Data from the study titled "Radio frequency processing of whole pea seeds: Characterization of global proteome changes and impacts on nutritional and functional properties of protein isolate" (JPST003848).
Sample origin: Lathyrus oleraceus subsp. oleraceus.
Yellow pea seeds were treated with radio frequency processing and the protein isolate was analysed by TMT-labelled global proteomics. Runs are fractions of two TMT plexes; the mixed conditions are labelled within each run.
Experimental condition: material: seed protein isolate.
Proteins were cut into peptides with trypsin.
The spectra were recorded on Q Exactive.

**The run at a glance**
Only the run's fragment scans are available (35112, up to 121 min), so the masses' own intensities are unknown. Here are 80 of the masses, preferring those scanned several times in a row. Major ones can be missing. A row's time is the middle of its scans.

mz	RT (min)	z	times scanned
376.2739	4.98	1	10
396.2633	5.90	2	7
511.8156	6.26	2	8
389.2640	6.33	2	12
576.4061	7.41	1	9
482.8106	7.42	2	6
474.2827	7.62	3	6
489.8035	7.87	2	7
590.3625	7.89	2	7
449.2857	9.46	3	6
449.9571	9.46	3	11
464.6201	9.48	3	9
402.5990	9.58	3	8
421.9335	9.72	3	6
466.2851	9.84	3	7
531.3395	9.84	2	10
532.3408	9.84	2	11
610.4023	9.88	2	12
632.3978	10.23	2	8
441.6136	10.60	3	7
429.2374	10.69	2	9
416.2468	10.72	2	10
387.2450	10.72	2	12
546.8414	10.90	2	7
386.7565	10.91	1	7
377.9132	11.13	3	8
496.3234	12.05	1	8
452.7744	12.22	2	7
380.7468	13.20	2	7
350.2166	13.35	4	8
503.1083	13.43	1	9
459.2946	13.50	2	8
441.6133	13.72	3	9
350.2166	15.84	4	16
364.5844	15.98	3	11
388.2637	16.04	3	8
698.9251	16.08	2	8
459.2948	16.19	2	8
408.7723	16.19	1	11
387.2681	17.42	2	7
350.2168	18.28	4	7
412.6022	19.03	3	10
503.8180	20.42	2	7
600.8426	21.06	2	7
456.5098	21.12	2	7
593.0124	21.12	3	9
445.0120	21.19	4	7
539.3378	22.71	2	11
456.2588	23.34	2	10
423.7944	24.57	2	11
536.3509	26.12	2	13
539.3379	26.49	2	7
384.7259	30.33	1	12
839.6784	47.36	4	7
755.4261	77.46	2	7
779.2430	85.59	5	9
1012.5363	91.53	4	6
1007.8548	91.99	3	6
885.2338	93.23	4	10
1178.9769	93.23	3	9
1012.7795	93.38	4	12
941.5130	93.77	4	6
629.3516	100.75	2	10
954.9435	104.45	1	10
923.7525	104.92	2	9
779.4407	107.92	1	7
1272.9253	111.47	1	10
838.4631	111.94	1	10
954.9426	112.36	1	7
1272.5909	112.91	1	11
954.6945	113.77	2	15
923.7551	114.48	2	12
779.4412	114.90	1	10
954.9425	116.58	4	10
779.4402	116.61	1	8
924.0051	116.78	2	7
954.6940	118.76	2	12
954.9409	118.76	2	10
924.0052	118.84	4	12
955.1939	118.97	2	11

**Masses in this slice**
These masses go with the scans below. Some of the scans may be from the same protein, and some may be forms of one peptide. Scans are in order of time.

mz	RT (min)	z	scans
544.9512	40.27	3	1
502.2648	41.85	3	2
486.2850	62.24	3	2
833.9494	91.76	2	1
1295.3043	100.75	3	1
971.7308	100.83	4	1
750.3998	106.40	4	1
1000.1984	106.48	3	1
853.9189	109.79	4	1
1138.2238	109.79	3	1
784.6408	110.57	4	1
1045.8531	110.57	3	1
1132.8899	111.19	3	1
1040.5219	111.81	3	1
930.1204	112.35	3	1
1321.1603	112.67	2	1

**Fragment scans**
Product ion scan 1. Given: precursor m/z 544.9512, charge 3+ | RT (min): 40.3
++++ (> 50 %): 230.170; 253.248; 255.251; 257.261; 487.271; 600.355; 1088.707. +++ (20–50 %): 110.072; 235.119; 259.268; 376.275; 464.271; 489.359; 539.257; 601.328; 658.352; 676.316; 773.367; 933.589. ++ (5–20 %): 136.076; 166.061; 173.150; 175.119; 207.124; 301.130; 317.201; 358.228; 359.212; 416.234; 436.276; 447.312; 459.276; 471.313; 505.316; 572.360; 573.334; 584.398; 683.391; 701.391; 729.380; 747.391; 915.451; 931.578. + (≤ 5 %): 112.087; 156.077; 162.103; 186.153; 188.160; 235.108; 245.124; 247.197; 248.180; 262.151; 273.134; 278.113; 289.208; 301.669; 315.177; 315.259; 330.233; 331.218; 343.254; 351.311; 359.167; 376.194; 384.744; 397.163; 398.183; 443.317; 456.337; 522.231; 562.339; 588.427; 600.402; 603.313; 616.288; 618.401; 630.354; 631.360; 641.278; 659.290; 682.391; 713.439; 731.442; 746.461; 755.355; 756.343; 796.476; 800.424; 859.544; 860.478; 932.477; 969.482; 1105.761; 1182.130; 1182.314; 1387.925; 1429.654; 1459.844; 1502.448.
Explained peaks:
* 175.119 = y1
* 262.151 = y2
* 376.194 = y3
* 539.257 = y4
* 676.316 = y5
* 773.367 = y6
* 359.212 = b1
* 416.234 = b2
* 487.271 = b3
* 600.355 = b4
* 747.391 = b5
* 860.478 = b6
* 245.124 = y2-NH3
* 359.167 = y3-NH3
* 522.231 = y4-NH3
* 659.290 = y5-NH3
* 755.355 = y6-H2O
* 756.343 = y6-NH3
* 683.391 = b5-CH4SO
* 729.380 = b5-H2O
* 796.476 = b6-CH4SO
* 331.218 = a1
* 459.276 = a3
* 572.360 = a4
* 398.183 = int PHY
* 110.072 = imm H
* 112.087 = imm R-NH3
* 136.076 = imm Y
* 230.170 = intact tag
Peptide call: [TMT6plex]-EGALM[Oxidation]LPHYNSR - 99%
Protein: Convicilin (cvc, Q9M3X6)

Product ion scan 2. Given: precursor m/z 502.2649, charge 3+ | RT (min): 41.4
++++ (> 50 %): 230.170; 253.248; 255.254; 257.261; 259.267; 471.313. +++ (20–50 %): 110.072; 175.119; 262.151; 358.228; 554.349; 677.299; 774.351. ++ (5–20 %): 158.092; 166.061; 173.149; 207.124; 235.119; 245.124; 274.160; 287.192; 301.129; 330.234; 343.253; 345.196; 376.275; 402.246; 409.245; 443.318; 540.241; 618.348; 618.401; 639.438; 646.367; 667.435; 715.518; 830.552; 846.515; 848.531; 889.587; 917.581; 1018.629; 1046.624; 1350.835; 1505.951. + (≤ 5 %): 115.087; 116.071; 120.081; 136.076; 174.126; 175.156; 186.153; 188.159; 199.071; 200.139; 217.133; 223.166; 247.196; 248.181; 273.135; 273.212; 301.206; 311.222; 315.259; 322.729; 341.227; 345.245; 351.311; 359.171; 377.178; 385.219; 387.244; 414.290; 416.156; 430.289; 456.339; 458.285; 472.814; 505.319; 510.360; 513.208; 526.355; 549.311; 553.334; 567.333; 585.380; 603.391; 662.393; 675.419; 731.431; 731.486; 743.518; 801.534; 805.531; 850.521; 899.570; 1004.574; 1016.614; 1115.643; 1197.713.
Explained peaks:
* 175.119 = y1
* 262.151 = y2
* 377.178 = y3
* 540.241 = y4
* 677.299 = y5
* 774.351 = y6
* 287.192 = b1
* 358.228 = b2
* 471.313 = b3
* 618.348 = b4
* 731.431 = b5
* 158.092 = y1-NH3
* 245.124 = y2-NH3
* 359.171 = y3-H2O
* 554.349 = b4-CH4SO
* 667.435 = b5-CH4SO
* 330.234 = a2
* 443.318 = a3
* 416.156 = int HYN[Deamidated]
* 513.208 = int PHYN[Deamidated]
* 110.072 = imm H
* 136.076 = imm Y
* 230.170 = intact tag
Peptide call: [TMT6plex]-GALM[Oxidation]LPHYN[Deamidated]SR - 99%
Protein: Convicilin (cvc, Q9M3X6)

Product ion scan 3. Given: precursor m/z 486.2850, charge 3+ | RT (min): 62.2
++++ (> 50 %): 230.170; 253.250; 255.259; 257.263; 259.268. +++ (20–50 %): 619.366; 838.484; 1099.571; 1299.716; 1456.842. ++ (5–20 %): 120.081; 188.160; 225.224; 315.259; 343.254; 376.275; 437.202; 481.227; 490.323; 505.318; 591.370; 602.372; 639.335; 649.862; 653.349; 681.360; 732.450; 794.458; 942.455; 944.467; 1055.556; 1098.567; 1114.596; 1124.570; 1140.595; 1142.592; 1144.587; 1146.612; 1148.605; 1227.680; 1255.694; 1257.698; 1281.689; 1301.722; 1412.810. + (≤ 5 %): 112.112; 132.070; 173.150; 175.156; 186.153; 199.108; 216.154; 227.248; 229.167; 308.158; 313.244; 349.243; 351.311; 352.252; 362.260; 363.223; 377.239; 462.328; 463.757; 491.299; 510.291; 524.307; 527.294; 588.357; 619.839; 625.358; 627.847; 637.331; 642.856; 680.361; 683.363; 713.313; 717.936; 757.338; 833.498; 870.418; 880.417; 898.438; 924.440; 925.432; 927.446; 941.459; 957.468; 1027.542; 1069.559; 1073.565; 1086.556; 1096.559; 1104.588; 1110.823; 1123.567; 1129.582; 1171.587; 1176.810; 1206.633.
Explained peaks:
* 376.275 = y1
* 838.484 = y5
* 1114.596 = y7
* 343.254 = b1
* 490.323 = b2
* 619.366 = b3
* 732.450 = b4
* 833.498 = b5
* 315.259 = a1
* 462.328 = a2
* 591.370 = a3
* 1456.842 = parent
* 120.081 = imm F
* 230.170 = intact tag
Peptide call: [TMT6plex]-LFEITPEK[TMT6plex] + a sodium ion in place of a proton (+21.982 Da) (site open) - 40% or anything else - 60%
Protein: Convicilin (cvc, Q9M3X6), if the peptide is right

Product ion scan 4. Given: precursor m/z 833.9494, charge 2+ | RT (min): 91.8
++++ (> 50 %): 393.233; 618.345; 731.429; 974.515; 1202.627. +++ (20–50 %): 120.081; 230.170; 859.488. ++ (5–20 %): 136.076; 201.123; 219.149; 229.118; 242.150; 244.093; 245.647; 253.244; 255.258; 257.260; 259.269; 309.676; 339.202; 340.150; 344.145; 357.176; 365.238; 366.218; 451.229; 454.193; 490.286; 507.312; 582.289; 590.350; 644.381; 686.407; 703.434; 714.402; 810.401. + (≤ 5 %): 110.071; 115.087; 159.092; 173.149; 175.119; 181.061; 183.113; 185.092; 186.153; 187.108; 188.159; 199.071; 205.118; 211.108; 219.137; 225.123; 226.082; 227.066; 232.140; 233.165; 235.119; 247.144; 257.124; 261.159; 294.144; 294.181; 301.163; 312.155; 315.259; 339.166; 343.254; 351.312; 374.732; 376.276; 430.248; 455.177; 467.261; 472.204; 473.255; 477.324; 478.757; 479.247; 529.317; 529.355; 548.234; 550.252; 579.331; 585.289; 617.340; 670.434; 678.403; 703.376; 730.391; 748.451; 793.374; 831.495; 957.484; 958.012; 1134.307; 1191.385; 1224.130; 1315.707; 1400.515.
Explained peaks:
* 205.118 = y2
* 393.233 = b1
* 490.286 = b2
* 618.345 = b3
* 731.429 = b4
* 859.488 = b5
* 974.515 = b6
* 1202.627 = b8
* 1315.707 = b9
* 187.108 = y2-H2O
* 714.402 = b4-NH3
* 957.484 = b6-NH3
* 365.238 = a1
* 590.350 = a3
* 703.434 = a4
* 831.495 = a5
* 201.123 = int DL-CO
* 219.149 = int FV-CO
* 229.118 = int DL
* 233.165 = int LF-CO
* 242.150 = int QL
* 244.093 = int QD
* 247.144 = int FV
* 261.159 = int LF
* 339.202 = int PQL
* 344.145 = int DLD
* 357.176 = int LQD
* 467.261 = int PQLQ
* 472.204 = int QDLD
* 582.289 = int PQLQD
* 120.081 = imm F
* 136.076 = imm Y
* 230.170 = intact tag
Peptide call: [TMT6plex]-YPQLQDLDLFVS - 99%
Protein: Convicilin (cvc, Q9M3X6)

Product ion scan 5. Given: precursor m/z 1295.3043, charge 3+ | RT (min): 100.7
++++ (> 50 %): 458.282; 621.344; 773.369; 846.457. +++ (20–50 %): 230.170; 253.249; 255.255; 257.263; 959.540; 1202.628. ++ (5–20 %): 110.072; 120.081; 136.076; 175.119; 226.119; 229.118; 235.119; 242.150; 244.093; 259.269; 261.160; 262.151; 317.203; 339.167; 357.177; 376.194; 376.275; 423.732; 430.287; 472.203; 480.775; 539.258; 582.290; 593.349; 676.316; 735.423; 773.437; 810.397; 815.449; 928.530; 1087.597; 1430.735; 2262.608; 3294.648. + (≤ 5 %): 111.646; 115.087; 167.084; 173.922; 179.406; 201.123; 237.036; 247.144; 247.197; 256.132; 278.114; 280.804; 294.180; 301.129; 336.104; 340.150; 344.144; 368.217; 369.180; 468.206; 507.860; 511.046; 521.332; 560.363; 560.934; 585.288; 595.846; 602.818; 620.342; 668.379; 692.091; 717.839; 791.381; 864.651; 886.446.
Explained peaks:
* 175.119 = y1
* 262.151 = y2
* 376.194 = y3
* 539.258 = y4
* 676.316 = y5
* 773.369 = y6
* 886.446 = y7
* 458.282 = b1
* 621.344 = b2
* 846.457 = b4
* 423.732 = b4 2+
* 959.540 = b5
* 1087.597 = b6
* 1202.628 = b7
* 1430.735 = b9
* 430.287 = a1
* 593.349 = a2
* 201.123 = int DL-CO
* 226.119 = int PQ
* 229.118 = int DL
* 235.119 = int PH
* 237.036 = int SC[+45.9877]
* 242.150 = int QL
* 244.093 = int QD
* 247.144 = int FV
* 261.160 = int LF
* 278.114 = int YN
* 301.129 = int HY
* 336.104 = int VSC[+45.9877]
* 344.144 = int DLD
* 357.177 = int LQD
* 472.203 = int QDLD
* 582.290 = int PQLQD
* 110.072 = imm H
* 120.081 = imm F
* 136.076 = imm Y
* 230.170 = intact tag
Peptide call: [+229.1629]-K[+100.0160]YPQLQDLDLFVSC[+45.9877]VEINEGALM[+15.9949]LPHYNSR - 40% or anything else - 60%
Protein: Convicilin (cvc, Q9M3X6), if the peptide is right

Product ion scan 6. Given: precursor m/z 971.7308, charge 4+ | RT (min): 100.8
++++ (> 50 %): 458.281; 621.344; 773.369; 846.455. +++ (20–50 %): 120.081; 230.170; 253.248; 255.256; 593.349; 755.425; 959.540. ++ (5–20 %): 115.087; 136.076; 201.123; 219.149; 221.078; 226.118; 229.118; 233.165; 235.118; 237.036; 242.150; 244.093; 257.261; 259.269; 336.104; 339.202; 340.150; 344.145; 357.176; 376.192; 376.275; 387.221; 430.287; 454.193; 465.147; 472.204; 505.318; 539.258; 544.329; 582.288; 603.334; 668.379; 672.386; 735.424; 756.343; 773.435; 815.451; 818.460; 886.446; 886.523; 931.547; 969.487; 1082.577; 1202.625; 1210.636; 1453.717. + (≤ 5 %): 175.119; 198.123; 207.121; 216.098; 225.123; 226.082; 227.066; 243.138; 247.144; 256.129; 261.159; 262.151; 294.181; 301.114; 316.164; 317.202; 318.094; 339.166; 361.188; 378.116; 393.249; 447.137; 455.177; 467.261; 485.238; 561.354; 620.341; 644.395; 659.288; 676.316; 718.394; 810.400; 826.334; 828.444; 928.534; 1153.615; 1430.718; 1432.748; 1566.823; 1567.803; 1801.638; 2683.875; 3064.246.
Explained peaks:
* 175.119 = y1
* 262.151 = y2
* 376.192 = y3
* 539.258 = y4
* 676.316 = y5
* 773.369 = y6
* 886.446 = y7
* 458.281 = b1
* 621.344 = b2
* 718.394 = b3
* 846.455 = b4
* 959.540 = b5
* 1202.625 = b7
* 659.288 = y5-NH3
* 756.343 = y6-NH3
* 969.487 = y8-CH4SO
* 1082.577 = y9-CH4SO
* 1153.615 = y10-CH4SO
* 1210.636 = y11-CH4SO
* 1453.717 = y13-CH4SO
* 603.334 = b2-H2O
* 828.444 = b4-H2O
* 430.287 = a1
* 593.349 = a2
* 818.460 = a4
* 931.547 = a5
* 198.123 = int PQ-CO
* 201.123 = int DL-CO
* 216.098 = int QD-CO
* 219.149 = int FV-CO
* 226.118 = int PQ
* 229.118 = int DL
* 233.165 = int LF-CO
* 235.118 = int PH
* 237.036 = int SC[+45.9877]
* 242.150 = int QL
* 244.093 = int QD
* 247.144 = int FV
* 261.159 = int LF
* 301.114 = int NEG
* 318.094 = int VSC[+45.9877]-H2O
* 336.104 = int VSC[+45.9877]
* 339.202 = int PQL
* 344.145 = int DLD
* 357.176 = int LQD
* 378.116 = int C[+45.9877]VE
* 465.147 = int SC[+45.9877]VE
* 467.261 = int PQLQ
* 472.204 = int QDLD
* 485.238 = int QLQD
* 582.288 = int PQLQD
* 120.081 = imm F
* 136.076 = imm Y
* 230.170 = intact tag
Peptide call: [+229.1629]-K[+100.0160]YPQLQDLDLFVSC[+45.9877]VEINEGALM[+15.9949]LPHYNSR - 40% or anything else - 60%
Protein: Convicilin (cvc, Q9M3X6), if the peptide is right

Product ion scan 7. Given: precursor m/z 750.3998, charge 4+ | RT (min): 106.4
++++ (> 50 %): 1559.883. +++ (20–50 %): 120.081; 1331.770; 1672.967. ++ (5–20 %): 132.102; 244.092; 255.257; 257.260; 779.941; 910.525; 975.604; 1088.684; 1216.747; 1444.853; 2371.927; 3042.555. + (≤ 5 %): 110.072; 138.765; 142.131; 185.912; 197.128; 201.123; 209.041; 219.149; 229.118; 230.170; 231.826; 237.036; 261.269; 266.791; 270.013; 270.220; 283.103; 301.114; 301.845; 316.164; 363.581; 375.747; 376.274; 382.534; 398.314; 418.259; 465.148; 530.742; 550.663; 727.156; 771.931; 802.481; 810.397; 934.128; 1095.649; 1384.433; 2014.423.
Explained peaks:
* 132.102 = y1
* 375.747 = b2 2+
* 975.604 = b4
* 1088.684 = b5
* 1216.747 = b6
* 1331.770 = b7
* 1444.853 = b8
* 1559.883 = b9
* 1672.967 = b10
* 910.525 = b11 2+
* 771.931 = b9-NH3 2+
* 201.123 = int DL-CO
* 209.041 = int SC[+45.9877]-CO
* 229.118 = int DL
* 237.036 = int SC[+45.9877]
* 244.092 = int QD
* 283.103 = int NEG-H2O
* 301.114 = int NEG
* 465.148 = int SC[+45.9877]VE
* 120.081 = imm F
* 230.170 = intact tag
Peptide call: [+229.1629]-K[+229.1629]YPQLQDLDLFVSC[+45.9877]VEINEGAL - 90%
Protein: Convicilin (cvc, Q9M3X6)

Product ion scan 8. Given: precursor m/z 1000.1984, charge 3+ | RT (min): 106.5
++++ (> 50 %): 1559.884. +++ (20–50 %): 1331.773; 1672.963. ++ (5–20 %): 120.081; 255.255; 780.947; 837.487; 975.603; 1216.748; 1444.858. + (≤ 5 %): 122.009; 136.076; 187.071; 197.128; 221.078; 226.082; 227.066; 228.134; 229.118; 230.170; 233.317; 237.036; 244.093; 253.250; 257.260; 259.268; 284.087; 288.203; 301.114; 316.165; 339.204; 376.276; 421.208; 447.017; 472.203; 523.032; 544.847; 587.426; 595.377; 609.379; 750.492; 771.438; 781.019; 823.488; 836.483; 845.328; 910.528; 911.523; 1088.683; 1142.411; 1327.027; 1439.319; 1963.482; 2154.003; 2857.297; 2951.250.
Same neutral mass as scan 7, at another charge and at about the same time. The peaks in common include scan 7's b4, b5, b6, b7, b8, b9, b10 and b11 2+.
Explained peaks:
* 587.426 = b1
* 750.492 = b2
* 975.603 = b4
* 1088.683 = b5
* 544.847 = b5 2+
* 1216.748 = b6
* 1331.773 = b7
* 1444.858 = b8
* 1559.884 = b9
* 1672.963 = b10
* 910.528 = b11 2+
* 771.438 = b9-H2O 2+
* 187.071 = int EG
* 228.134 = int IN
* 229.118 = int DL
* 237.036 = int SC[+45.9877]
* 244.093 = int QD
* 301.114 = int NEG
* 339.204 = int PQL
* 472.203 = int QDLD
* 120.081 = imm F
* 136.076 = imm Y
* 230.170 = intact tag
Peptide call: [+229.1629]-K[+229.1629]YPQLQDLDLFVSC[+45.9877]VEINEGAL - 90%
Protein: Convicilin (cvc, Q9M3X6)

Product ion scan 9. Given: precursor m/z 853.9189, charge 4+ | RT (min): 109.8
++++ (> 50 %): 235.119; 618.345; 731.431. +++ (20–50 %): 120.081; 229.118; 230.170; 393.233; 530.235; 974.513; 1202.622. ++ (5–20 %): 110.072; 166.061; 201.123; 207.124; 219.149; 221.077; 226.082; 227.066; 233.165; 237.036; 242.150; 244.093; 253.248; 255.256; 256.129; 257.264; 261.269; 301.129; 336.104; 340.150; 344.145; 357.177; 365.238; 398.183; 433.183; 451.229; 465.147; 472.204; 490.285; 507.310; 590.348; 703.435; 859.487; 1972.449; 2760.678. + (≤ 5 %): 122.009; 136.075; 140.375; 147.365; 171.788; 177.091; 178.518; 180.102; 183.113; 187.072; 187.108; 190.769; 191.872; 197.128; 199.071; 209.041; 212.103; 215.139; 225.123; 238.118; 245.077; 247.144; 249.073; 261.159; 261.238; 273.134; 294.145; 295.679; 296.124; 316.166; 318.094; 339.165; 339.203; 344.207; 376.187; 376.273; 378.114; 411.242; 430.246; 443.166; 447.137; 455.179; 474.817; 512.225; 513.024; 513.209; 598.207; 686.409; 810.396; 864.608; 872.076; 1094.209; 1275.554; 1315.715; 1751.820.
Compared with scan 4, this peptide measures about 1745.76 Da heavier. Recurring here: scan 4's b1, b2, b3, b4, b5, b6, b8 and b9.
Explained peaks:
* 296.124 = y2
* 433.183 = y3
* 530.235 = y4
* 393.233 = b1
* 490.285 = b2
* 618.345 = b3
* 731.431 = b4
* 859.487 = b5
* 974.513 = b6
* 1202.622 = b8
* 1315.715 = b9
* 512.225 = y4-H2O
* 513.209 = y4-NH3
* 365.238 = a1
* 590.348 = a3
* 703.435 = a4
* 187.072 = int EG
* 187.108 = int VS
* 201.123 = int DL-CO
* 207.124 = int PH-CO
* 209.041 = int SC[+45.9877]-CO
* 219.149 = int FV-CO
* 221.077 = int C[+45.9877]V-CO
* 229.118 = int DL
* 233.165 = int LF-CO
* 235.119 = int PH
* 237.036 = int SC[+45.9877]
* 242.150 = int QL
* 244.093 = int QD
* 247.144 = int FV
* 249.073 = int C[+45.9877]V
* 261.159 = int LF
* 273.134 = int HY-CO
* 301.129 = int HY
* 318.094 = int VSC[+45.9877]-H2O
* 336.104 = int VSC[+45.9877]
* 339.203 = int PQL
* 344.145 = int DLD
* 357.177 = int LQD
* 376.187 = int DLF
* 378.114 = int C[+45.9877]VE
* 398.183 = int PHY
* 465.147 = int SC[+45.9877]VE
* 472.204 = int QDLD
* 110.072 = imm H
* 120.081 = imm F
* 136.075 = imm Y
* 230.170 = intact tag
Peptide call: [+229.1629]-YPQLQDLDLFVSC[+45.9877]VEINEGALM[+15.9949]LPHYN - 90%
Protein: Convicilin (cvc, Q9M3X6)

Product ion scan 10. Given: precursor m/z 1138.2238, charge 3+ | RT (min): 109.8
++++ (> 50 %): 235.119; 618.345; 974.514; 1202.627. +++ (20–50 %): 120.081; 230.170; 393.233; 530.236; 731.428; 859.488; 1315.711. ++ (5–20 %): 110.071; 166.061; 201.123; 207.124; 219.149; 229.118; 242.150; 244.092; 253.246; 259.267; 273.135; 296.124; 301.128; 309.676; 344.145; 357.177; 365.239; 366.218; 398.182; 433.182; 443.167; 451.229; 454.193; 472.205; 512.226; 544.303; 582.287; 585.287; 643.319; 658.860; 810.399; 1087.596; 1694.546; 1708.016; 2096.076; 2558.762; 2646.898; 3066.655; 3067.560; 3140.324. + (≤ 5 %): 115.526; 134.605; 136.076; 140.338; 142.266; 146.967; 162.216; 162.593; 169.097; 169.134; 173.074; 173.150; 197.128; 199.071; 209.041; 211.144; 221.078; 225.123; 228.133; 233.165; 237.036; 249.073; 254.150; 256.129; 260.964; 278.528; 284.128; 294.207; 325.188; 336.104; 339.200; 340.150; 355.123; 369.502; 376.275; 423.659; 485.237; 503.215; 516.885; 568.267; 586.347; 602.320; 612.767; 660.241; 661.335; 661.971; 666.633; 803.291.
Same neutral mass as scan 9, at another charge and at about the same time. The peaks in common include scan 9's b4, b5, b6, b8, b9, y2, y3 and y4.
Explained peaks:
* 296.124 = y2
* 433.182 = y3
* 530.236 = y4
* 643.319 = y5
* 393.233 = b1
* 618.345 = b3
* 731.428 = b4
* 859.488 = b5
* 974.514 = b6
* 1087.596 = b7
* 1202.627 = b8
* 1315.711 = b9
* 512.226 = y4-H2O
* 365.239 = a1
* 201.123 = int DL-CO
* 207.124 = int PH-CO
* 209.041 = int SC[+45.9877]-CO
* 211.144 = int LP
* 221.078 = int C[+45.9877]V-CO
* 228.133 = int IN
* 229.118 = int DL
* 235.119 = int PH
* 237.036 = int SC[+45.9877]
* 242.150 = int QL
* 244.092 = int QD
* 249.073 = int C[+45.9877]V
* 273.135 = int HY-CO
* 301.128 = int HY
* 336.104 = int VSC[+45.9877]
* 339.200 = int PQL
* 344.145 = int DLD
* 357.177 = int LQD
* 398.182 = int PHY
* 472.205 = int QDLD
* 485.237 = int QLQD
* 582.287 = int PQLQD
* 110.071 = imm H
* 120.081 = imm F
* 136.076 = imm Y
* 230.170 = intact tag
Peptide call: [+229.1629]-YPQLQDLDLFVSC[+45.9877]VEINEGALM[+15.9949]LPHYN - 90%
Protein: Convicilin (cvc, Q9M3X6)

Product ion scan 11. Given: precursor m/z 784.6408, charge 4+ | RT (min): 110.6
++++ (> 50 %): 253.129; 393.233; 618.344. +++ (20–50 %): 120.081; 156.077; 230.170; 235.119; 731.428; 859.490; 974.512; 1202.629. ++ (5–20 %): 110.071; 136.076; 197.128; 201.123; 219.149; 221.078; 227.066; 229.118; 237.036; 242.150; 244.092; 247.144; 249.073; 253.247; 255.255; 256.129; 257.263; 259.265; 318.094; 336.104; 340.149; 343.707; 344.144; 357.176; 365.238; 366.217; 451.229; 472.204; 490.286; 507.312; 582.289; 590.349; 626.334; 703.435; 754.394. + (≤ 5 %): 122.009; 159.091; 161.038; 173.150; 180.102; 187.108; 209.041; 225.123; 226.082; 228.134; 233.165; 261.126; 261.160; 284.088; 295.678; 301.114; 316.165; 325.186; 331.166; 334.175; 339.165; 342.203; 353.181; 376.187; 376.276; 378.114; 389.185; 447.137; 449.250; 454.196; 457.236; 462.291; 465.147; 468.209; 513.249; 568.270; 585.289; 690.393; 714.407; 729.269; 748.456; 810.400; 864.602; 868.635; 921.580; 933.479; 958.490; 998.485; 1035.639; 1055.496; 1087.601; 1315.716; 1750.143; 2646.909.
Against scan 9, this peptide measures about 277.11 Da lighter. The peaks in common include that scan's b1, b2, b3, b4, b5, b6, b8 and b9. Moved by the same mass: that scan's y3 to 156.077 (y1 here), y4 to 253.129 (y2 here).
Explained peaks:
* 156.077 = y1
* 253.129 = y2
* 366.217 = y3
* 513.249 = y4
* 626.334 = y5
* 754.394 = y7
* 393.233 = b1
* 490.286 = b2
* 618.344 = b3
* 731.428 = b4
* 859.490 = b5
* 974.512 = b6
* 1087.601 = b7
* 1202.629 = b8
* 1315.716 = b9
* 235.119 = y2-H2O
* 449.250 = y4-CH4SO
* 690.393 = y7-CH4SO
* 933.479 = y9-CH4SO
* 714.407 = b4-NH3
* 365.238 = a1
* 462.291 = a2
* 590.349 = a3
* 703.435 = a4
* 187.108 = int VS
* 201.123 = int DL-CO
* 209.041 = int SC[+45.9877]-CO
* 219.149 = int FV-CO
* 221.078 = int C[+45.9877]V-CO
* 228.134 = int IN
* 229.118 = int DL
* 233.165 = int LF-CO
* 237.036 = int SC[+45.9877]
* 242.150 = int QL
* 244.092 = int QD
* 247.144 = int FV
* 249.073 = int C[+45.9877]V
* 261.126 = int LM[+15.9949]
* 261.160 = int LF
* 301.114 = int NEG
* 316.165 = int FVS-H2O
* 318.094 = int VSC[+45.9877]-H2O
* 334.175 = int FVS
* 336.104 = int VSC[+45.9877]
* 342.203 = int LDL
* 344.144 = int DLD
* 357.176 = int LQD
* 376.187 = int DLF
* 378.114 = int C[+45.9877]VE
* 389.185 = int GALM[+15.9949]
* 465.147 = int SC[+45.9877]VE
* 472.204 = int QDLD
* 582.289 = int PQLQD
* 110.071 = imm H
* 120.081 = imm F
* 136.076 = imm Y
* 230.170 = intact tag
Peptide call: [+229.1629]-YPQLQDLDLFVSC[+45.9877]VEINEGALM[+15.9949]LPH - 90%
Protein: Convicilin (cvc, Q9M3X6)

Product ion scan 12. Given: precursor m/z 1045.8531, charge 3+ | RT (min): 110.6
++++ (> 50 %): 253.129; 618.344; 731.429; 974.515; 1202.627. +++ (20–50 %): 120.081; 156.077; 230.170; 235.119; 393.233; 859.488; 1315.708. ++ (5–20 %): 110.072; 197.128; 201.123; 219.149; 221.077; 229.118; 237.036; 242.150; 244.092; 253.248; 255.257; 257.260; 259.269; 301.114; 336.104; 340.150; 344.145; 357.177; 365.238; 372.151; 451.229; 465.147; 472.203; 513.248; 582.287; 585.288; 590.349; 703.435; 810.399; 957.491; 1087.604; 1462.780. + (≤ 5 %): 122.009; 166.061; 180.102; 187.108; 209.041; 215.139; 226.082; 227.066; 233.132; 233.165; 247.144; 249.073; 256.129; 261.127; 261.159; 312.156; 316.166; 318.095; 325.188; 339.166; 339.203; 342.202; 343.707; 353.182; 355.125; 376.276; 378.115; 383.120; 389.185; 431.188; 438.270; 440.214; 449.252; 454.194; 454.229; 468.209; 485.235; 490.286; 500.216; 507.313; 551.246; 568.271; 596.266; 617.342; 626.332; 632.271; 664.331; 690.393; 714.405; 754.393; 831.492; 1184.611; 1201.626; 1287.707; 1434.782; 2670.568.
The same neutral mass as scan 11, at another charge and at about the same time. The peaks in common include that scan's b7, b8, b9, y1, y2, y4, y5 and y7.
Explained peaks:
* 156.077 = y1
* 253.129 = y2
* 513.248 = y4
* 626.332 = y5
* 754.393 = y7
* 393.233 = b1
* 490.286 = b2
* 618.344 = b3
* 731.429 = b4
* 859.488 = b5
* 974.515 = b6
* 1087.604 = b7
* 1202.627 = b8
* 1315.708 = b9
* 1462.780 = b10
* 235.119 = y2-H2O
* 449.252 = y4-CH4SO
* 690.393 = y7-CH4SO
* 714.405 = b4-NH3
* 957.491 = b6-NH3
* 1184.611 = b8-H2O
* 365.238 = a1
* 590.349 = a3
* 703.435 = a4
* 831.492 = a5
* 1287.707 = a9
* 1434.782 = a10
* 187.108 = int VS
* 201.123 = int DL-CO
* 209.041 = int SC[+45.9877]-CO
* 219.149 = int FV-CO
* 221.077 = int C[+45.9877]V-CO
* 229.118 = int DL
* 233.132 = int LM[+15.9949]-CO
* 233.165 = int LF-CO
* 237.036 = int SC[+45.9877]
* 242.150 = int QL
* 244.092 = int QD
* 247.144 = int FV
* 249.073 = int C[+45.9877]V
* 261.127 = int LM[+15.9949]
* 261.159 = int LF
* 301.114 = int NEG
* 318.095 = int VSC[+45.9877]-H2O
* 336.104 = int VSC[+45.9877]
* 339.203 = int PQL
* 342.202 = int LDL
* 344.145 = int DLD
* 357.177 = int LQD
* 372.151 = int NEGA
* 378.115 = int C[+45.9877]VE
* 389.185 = int GALM[+15.9949]
* 465.147 = int SC[+45.9877]VE
* 472.203 = int QDLD
* 485.235 = int QLQD
* 582.287 = int PQLQD
* 110.072 = imm H
* 120.081 = imm F
* 230.170 = intact tag
Peptide call: [+229.1629]-YPQLQDLDLFVSC[+45.9877]VEINEGALM[+15.9949]LPH - 90%
Protein: Convicilin (cvc, Q9M3X6)

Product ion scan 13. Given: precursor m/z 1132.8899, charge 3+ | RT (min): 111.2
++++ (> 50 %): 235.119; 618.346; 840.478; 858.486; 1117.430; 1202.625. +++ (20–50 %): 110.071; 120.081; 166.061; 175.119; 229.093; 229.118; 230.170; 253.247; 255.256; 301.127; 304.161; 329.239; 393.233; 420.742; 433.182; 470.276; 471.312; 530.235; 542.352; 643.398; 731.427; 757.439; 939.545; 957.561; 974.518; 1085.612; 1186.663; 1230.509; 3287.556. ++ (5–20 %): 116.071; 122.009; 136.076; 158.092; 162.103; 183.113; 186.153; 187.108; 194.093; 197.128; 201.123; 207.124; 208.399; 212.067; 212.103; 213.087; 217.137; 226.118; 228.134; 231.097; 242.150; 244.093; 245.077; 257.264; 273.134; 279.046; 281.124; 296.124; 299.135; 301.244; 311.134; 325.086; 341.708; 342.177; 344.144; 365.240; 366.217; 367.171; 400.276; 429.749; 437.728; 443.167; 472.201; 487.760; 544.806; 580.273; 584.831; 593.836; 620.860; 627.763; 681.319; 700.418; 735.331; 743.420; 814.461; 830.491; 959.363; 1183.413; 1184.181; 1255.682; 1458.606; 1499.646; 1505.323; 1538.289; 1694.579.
Compared with scan 9, the neutral mass is about 16.00 Da lighter. Shared peaks include scan 9's b1, b3, b4, b6, b8, y2, y3 and y4.
Explained peaks:
* 296.124 = y2
* 433.182 = y3
* 530.235 = y4
* 393.233 = b1
* 618.346 = b3
* 731.427 = b4
* 974.518 = b6
* 1202.625 = b8
* 365.240 = a1
* 110.071 = imm H
* 120.081 = imm F
* 136.076 = imm Y
* 230.170 = intact tag
Peptide call: [+229.1629]-YPQLQDLDLFVSC[+45.9877]VEINEGALMLPHYN - 90%
Protein: Convicilin (cvc, Q9M3X6)

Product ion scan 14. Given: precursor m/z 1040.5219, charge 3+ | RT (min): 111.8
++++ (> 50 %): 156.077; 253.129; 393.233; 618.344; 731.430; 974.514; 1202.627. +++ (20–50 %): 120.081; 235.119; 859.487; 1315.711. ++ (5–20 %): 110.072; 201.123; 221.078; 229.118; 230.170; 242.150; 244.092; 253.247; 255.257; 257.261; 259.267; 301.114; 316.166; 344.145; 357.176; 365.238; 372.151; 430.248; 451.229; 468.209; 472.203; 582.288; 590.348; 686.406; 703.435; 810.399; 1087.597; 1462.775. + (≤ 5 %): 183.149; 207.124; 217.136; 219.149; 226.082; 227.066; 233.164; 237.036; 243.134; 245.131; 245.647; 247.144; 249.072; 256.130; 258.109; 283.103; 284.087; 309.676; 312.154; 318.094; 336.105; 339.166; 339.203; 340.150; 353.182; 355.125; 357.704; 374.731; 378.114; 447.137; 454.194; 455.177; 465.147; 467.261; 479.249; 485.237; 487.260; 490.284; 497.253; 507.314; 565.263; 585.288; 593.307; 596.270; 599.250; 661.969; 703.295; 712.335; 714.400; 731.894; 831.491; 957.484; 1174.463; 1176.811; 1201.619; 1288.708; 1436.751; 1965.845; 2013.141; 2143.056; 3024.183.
Relative to scan 11, this peptide measures about 15.99 Da lighter. Shared peaks include that scan's b4, b5, b6, b7, b8, b9, y1 and y2. Shifted by that mass: that scan's y4 to 497.253.
Explained peaks:
* 156.077 = y1
* 253.129 = y2
* 497.253 = y4
* 393.233 = b1
* 490.284 = b2
* 618.344 = b3
* 731.430 = b4
* 859.487 = b5
* 974.514 = b6
* 1087.597 = b7
* 1202.627 = b8
* 1315.711 = b9
* 1462.775 = b10
* 235.119 = y2-H2O
* 714.400 = b4-NH3
* 957.484 = b6-NH3
* 365.238 = a1
* 590.348 = a3
* 703.435 = a4
* 831.491 = a5
* 201.123 = int DL-CO
* 217.136 = int LM-CO
* 219.149 = int FV-CO
* 221.078 = int C[+45.9877]V-CO
* 229.118 = int DL
* 237.036 = int SC[+45.9877]
* 242.150 = int QL
* 243.134 = int EI
* 244.092 = int QD
* 245.131 = int LM
* 247.144 = int FV
* 249.072 = int C[+45.9877]V
* 258.109 = int EGA
* 283.103 = int NEG-H2O
* 301.114 = int NEG
* 318.094 = int VSC[+45.9877]-H2O
* 336.105 = int VSC[+45.9877]
* 339.203 = int PQL
* 344.145 = int DLD
* 357.176 = int LQD
* 372.151 = int NEGA
* 378.114 = int C[+45.9877]VE
* 465.147 = int SC[+45.9877]VE
* 467.261 = int PQLQ
* 472.203 = int QDLD
* 485.237 = int QLQD
* 582.288 = int PQLQD
* 110.072 = imm H
* 120.081 = imm F
* 230.170 = intact tag
Peptide call: [+229.1629]-YPQLQDLDLFVSC[+45.9877]VEINEGALMLPH - 90%
Protein: Convicilin (cvc, Q9M3X6)

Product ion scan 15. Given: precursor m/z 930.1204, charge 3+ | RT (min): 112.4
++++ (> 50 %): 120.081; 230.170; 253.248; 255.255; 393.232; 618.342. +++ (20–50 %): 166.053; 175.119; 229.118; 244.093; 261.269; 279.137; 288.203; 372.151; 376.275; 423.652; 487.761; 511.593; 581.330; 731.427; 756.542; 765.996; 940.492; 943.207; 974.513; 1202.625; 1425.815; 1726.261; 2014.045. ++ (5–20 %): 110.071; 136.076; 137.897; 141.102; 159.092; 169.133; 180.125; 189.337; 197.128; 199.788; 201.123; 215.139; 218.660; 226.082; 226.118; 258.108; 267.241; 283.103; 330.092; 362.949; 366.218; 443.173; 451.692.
Against scan 11, the neutral mass is about 347.19 Da lighter. The peaks in common include scan 11's b1, b3, b4, b6 and b8. Shifted by that mass: that scan's y4 to 166.053 (y1 here), y5 to 279.137 (y2 here).
Explained peaks:
* 166.053 = y1
* 279.137 = y2
* 393.232 = b1
* 618.342 = b3
* 731.427 = b4
* 974.513 = b6
* 1202.625 = b8
* 215.139 = y2-CH4SO
* 258.108 = int EGA
* 372.151 = int NEGA
* 120.081 = imm F
* 136.076 = imm Y
* 230.170 = intact tag
Peptide call: [+229.1629]-YPQLQDLDLFVSC[+45.9877]VEINEGALM[+15.9949] - 90%
Protein: Convicilin (cvc, Q9M3X6)

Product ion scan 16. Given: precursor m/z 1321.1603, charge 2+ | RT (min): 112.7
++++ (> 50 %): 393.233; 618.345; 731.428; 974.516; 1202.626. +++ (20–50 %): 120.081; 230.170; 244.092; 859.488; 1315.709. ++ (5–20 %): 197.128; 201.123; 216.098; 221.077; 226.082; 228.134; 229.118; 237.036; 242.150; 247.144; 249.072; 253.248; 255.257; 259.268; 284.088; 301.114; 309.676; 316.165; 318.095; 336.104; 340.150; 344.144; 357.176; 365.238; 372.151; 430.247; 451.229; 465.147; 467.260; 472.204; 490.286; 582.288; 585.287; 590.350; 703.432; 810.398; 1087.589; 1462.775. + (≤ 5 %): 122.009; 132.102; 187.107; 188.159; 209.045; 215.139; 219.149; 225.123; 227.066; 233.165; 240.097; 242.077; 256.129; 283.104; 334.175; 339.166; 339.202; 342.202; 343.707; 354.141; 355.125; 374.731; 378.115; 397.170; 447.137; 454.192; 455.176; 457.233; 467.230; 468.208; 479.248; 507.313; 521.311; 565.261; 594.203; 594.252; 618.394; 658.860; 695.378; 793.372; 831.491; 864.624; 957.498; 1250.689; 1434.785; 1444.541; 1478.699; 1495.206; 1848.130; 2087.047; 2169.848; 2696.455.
Against scan 7, the neutral mass is about 357.26 Da lighter. Recurring here: that scan's y1. Shifted by that mass: that scan's b4 to 618.345 (b3 here), b5 to 731.428 (b4 here), b6 to 859.488 (b5 here), b7 to 974.516 (b6 here), b8 to 1087.589 (b7 here).
Explained peaks:
* 132.102 = y1
* 393.233 = b1
* 490.286 = b2
* 618.345 = b3
* 731.428 = b4
* 859.488 = b5
* 974.516 = b6
* 1087.589 = b7
* 1202.626 = b8
* 1315.709 = b9
* 1462.775 = b10
* 242.150 = y3-H2O
* 365.238 = a1
* 590.350 = a3
* 703.432 = a4
* 831.491 = a5
* 1434.785 = a10
* 187.107 = int VS
* 201.123 = int DL-CO
* 216.098 = int QD-CO
* 219.149 = int FV-CO
* 221.077 = int C[+45.9877]V-CO
* 228.134 = int IN
* 229.118 = int DL
* 237.036 = int SC[+45.9877]
* 244.092 = int QD
* 247.144 = int FV
* 249.072 = int C[+45.9877]V
* 283.104 = int NEG-H2O
* 301.114 = int NEG
* 316.165 = int FVS-H2O
* 318.095 = int VSC[+45.9877]-H2O
* 334.175 = int FVS
* 336.104 = int VSC[+45.9877]
* 339.202 = int PQL
* 342.202 = int LDL
* 344.144 = int DLD
* 357.176 = int LQD
* 372.151 = int NEGA
* 378.115 = int C[+45.9877]VE
* 457.233 = int DLDL
* 465.147 = int SC[+45.9877]VE
* 467.260 = int PQLQ
* 472.204 = int QDLD
* 582.288 = int PQLQD
* 120.081 = imm F
* 230.170 = intact tag
Peptide call: [+229.1629]-YPQLQDLDLFVSC[+45.9877]VEINEGAL - 90%
Protein: Convicilin (cvc, Q9M3X6)

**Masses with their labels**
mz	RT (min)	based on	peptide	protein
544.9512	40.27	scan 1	[TMT6plex]-EGALM[Oxidation]LPHYNSR	cvc
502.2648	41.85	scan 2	[TMT6plex]-GALM[Oxidation]LPHYN[Deamidated]SR	cvc
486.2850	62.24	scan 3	[TMT6plex]-LFEITPEK[TMT6plex], carrying a sodium ion in place of a proton (+21.982 Da) at an undetermined site (only a guess)	cvc, if the peptide is right
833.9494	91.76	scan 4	[TMT6plex]-YPQLQDLDLFVS	cvc
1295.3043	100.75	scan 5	[+229.1629]-K[+100.0160]YPQLQDLDLFVSC[+45.9877]VEINEGALM[+15.9949]LPHYNSR (only a guess)	cvc, if the peptide is right
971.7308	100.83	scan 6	[+229.1629]-K[+100.0160]YPQLQDLDLFVSC[+45.9877]VEINEGALM[+15.9949]LPHYNSR (only a guess)	cvc, if the peptide is right
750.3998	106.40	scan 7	[+229.1629]-K[+229.1629]YPQLQDLDLFVSC[+45.9877]VEINEGAL	cvc
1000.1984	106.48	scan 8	[+229.1629]-K[+229.1629]YPQLQDLDLFVSC[+45.9877]VEINEGAL	cvc
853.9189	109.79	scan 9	[+229.1629]-YPQLQDLDLFVSC[+45.9877]VEINEGALM[+15.9949]LPHYN	cvc
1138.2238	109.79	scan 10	[+229.1629]-YPQLQDLDLFVSC[+45.9877]VEINEGALM[+15.9949]LPHYN	cvc
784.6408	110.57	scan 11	[+229.1629]-YPQLQDLDLFVSC[+45.9877]VEINEGALM[+15.9949]LPH	cvc
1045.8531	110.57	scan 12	[+229.1629]-YPQLQDLDLFVSC[+45.9877]VEINEGALM[+15.9949]LPH	cvc
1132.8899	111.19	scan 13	[+229.1629]-YPQLQDLDLFVSC[+45.9877]VEINEGALMLPHYN	cvc
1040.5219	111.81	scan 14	[+229.1629]-YPQLQDLDLFVSC[+45.9877]VEINEGALMLPH	cvc
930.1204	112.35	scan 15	[+229.1629]-YPQLQDLDLFVSC[+45.9877]VEINEGALM[+15.9949]	cvc
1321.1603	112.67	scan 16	[+229.1629]-YPQLQDLDLFVSC[+45.9877]VEINEGAL	cvc

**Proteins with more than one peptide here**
- Scans 1, 2, 4, 7, 8, 9, 10, 11, 12, 13, 14, 15 and 16: 8 peptides of Convicilin (cvc, Q9M3X6). These scans cover residues 436-465 of its 613 residues. Scans 3, 5 and 6 may belong here too.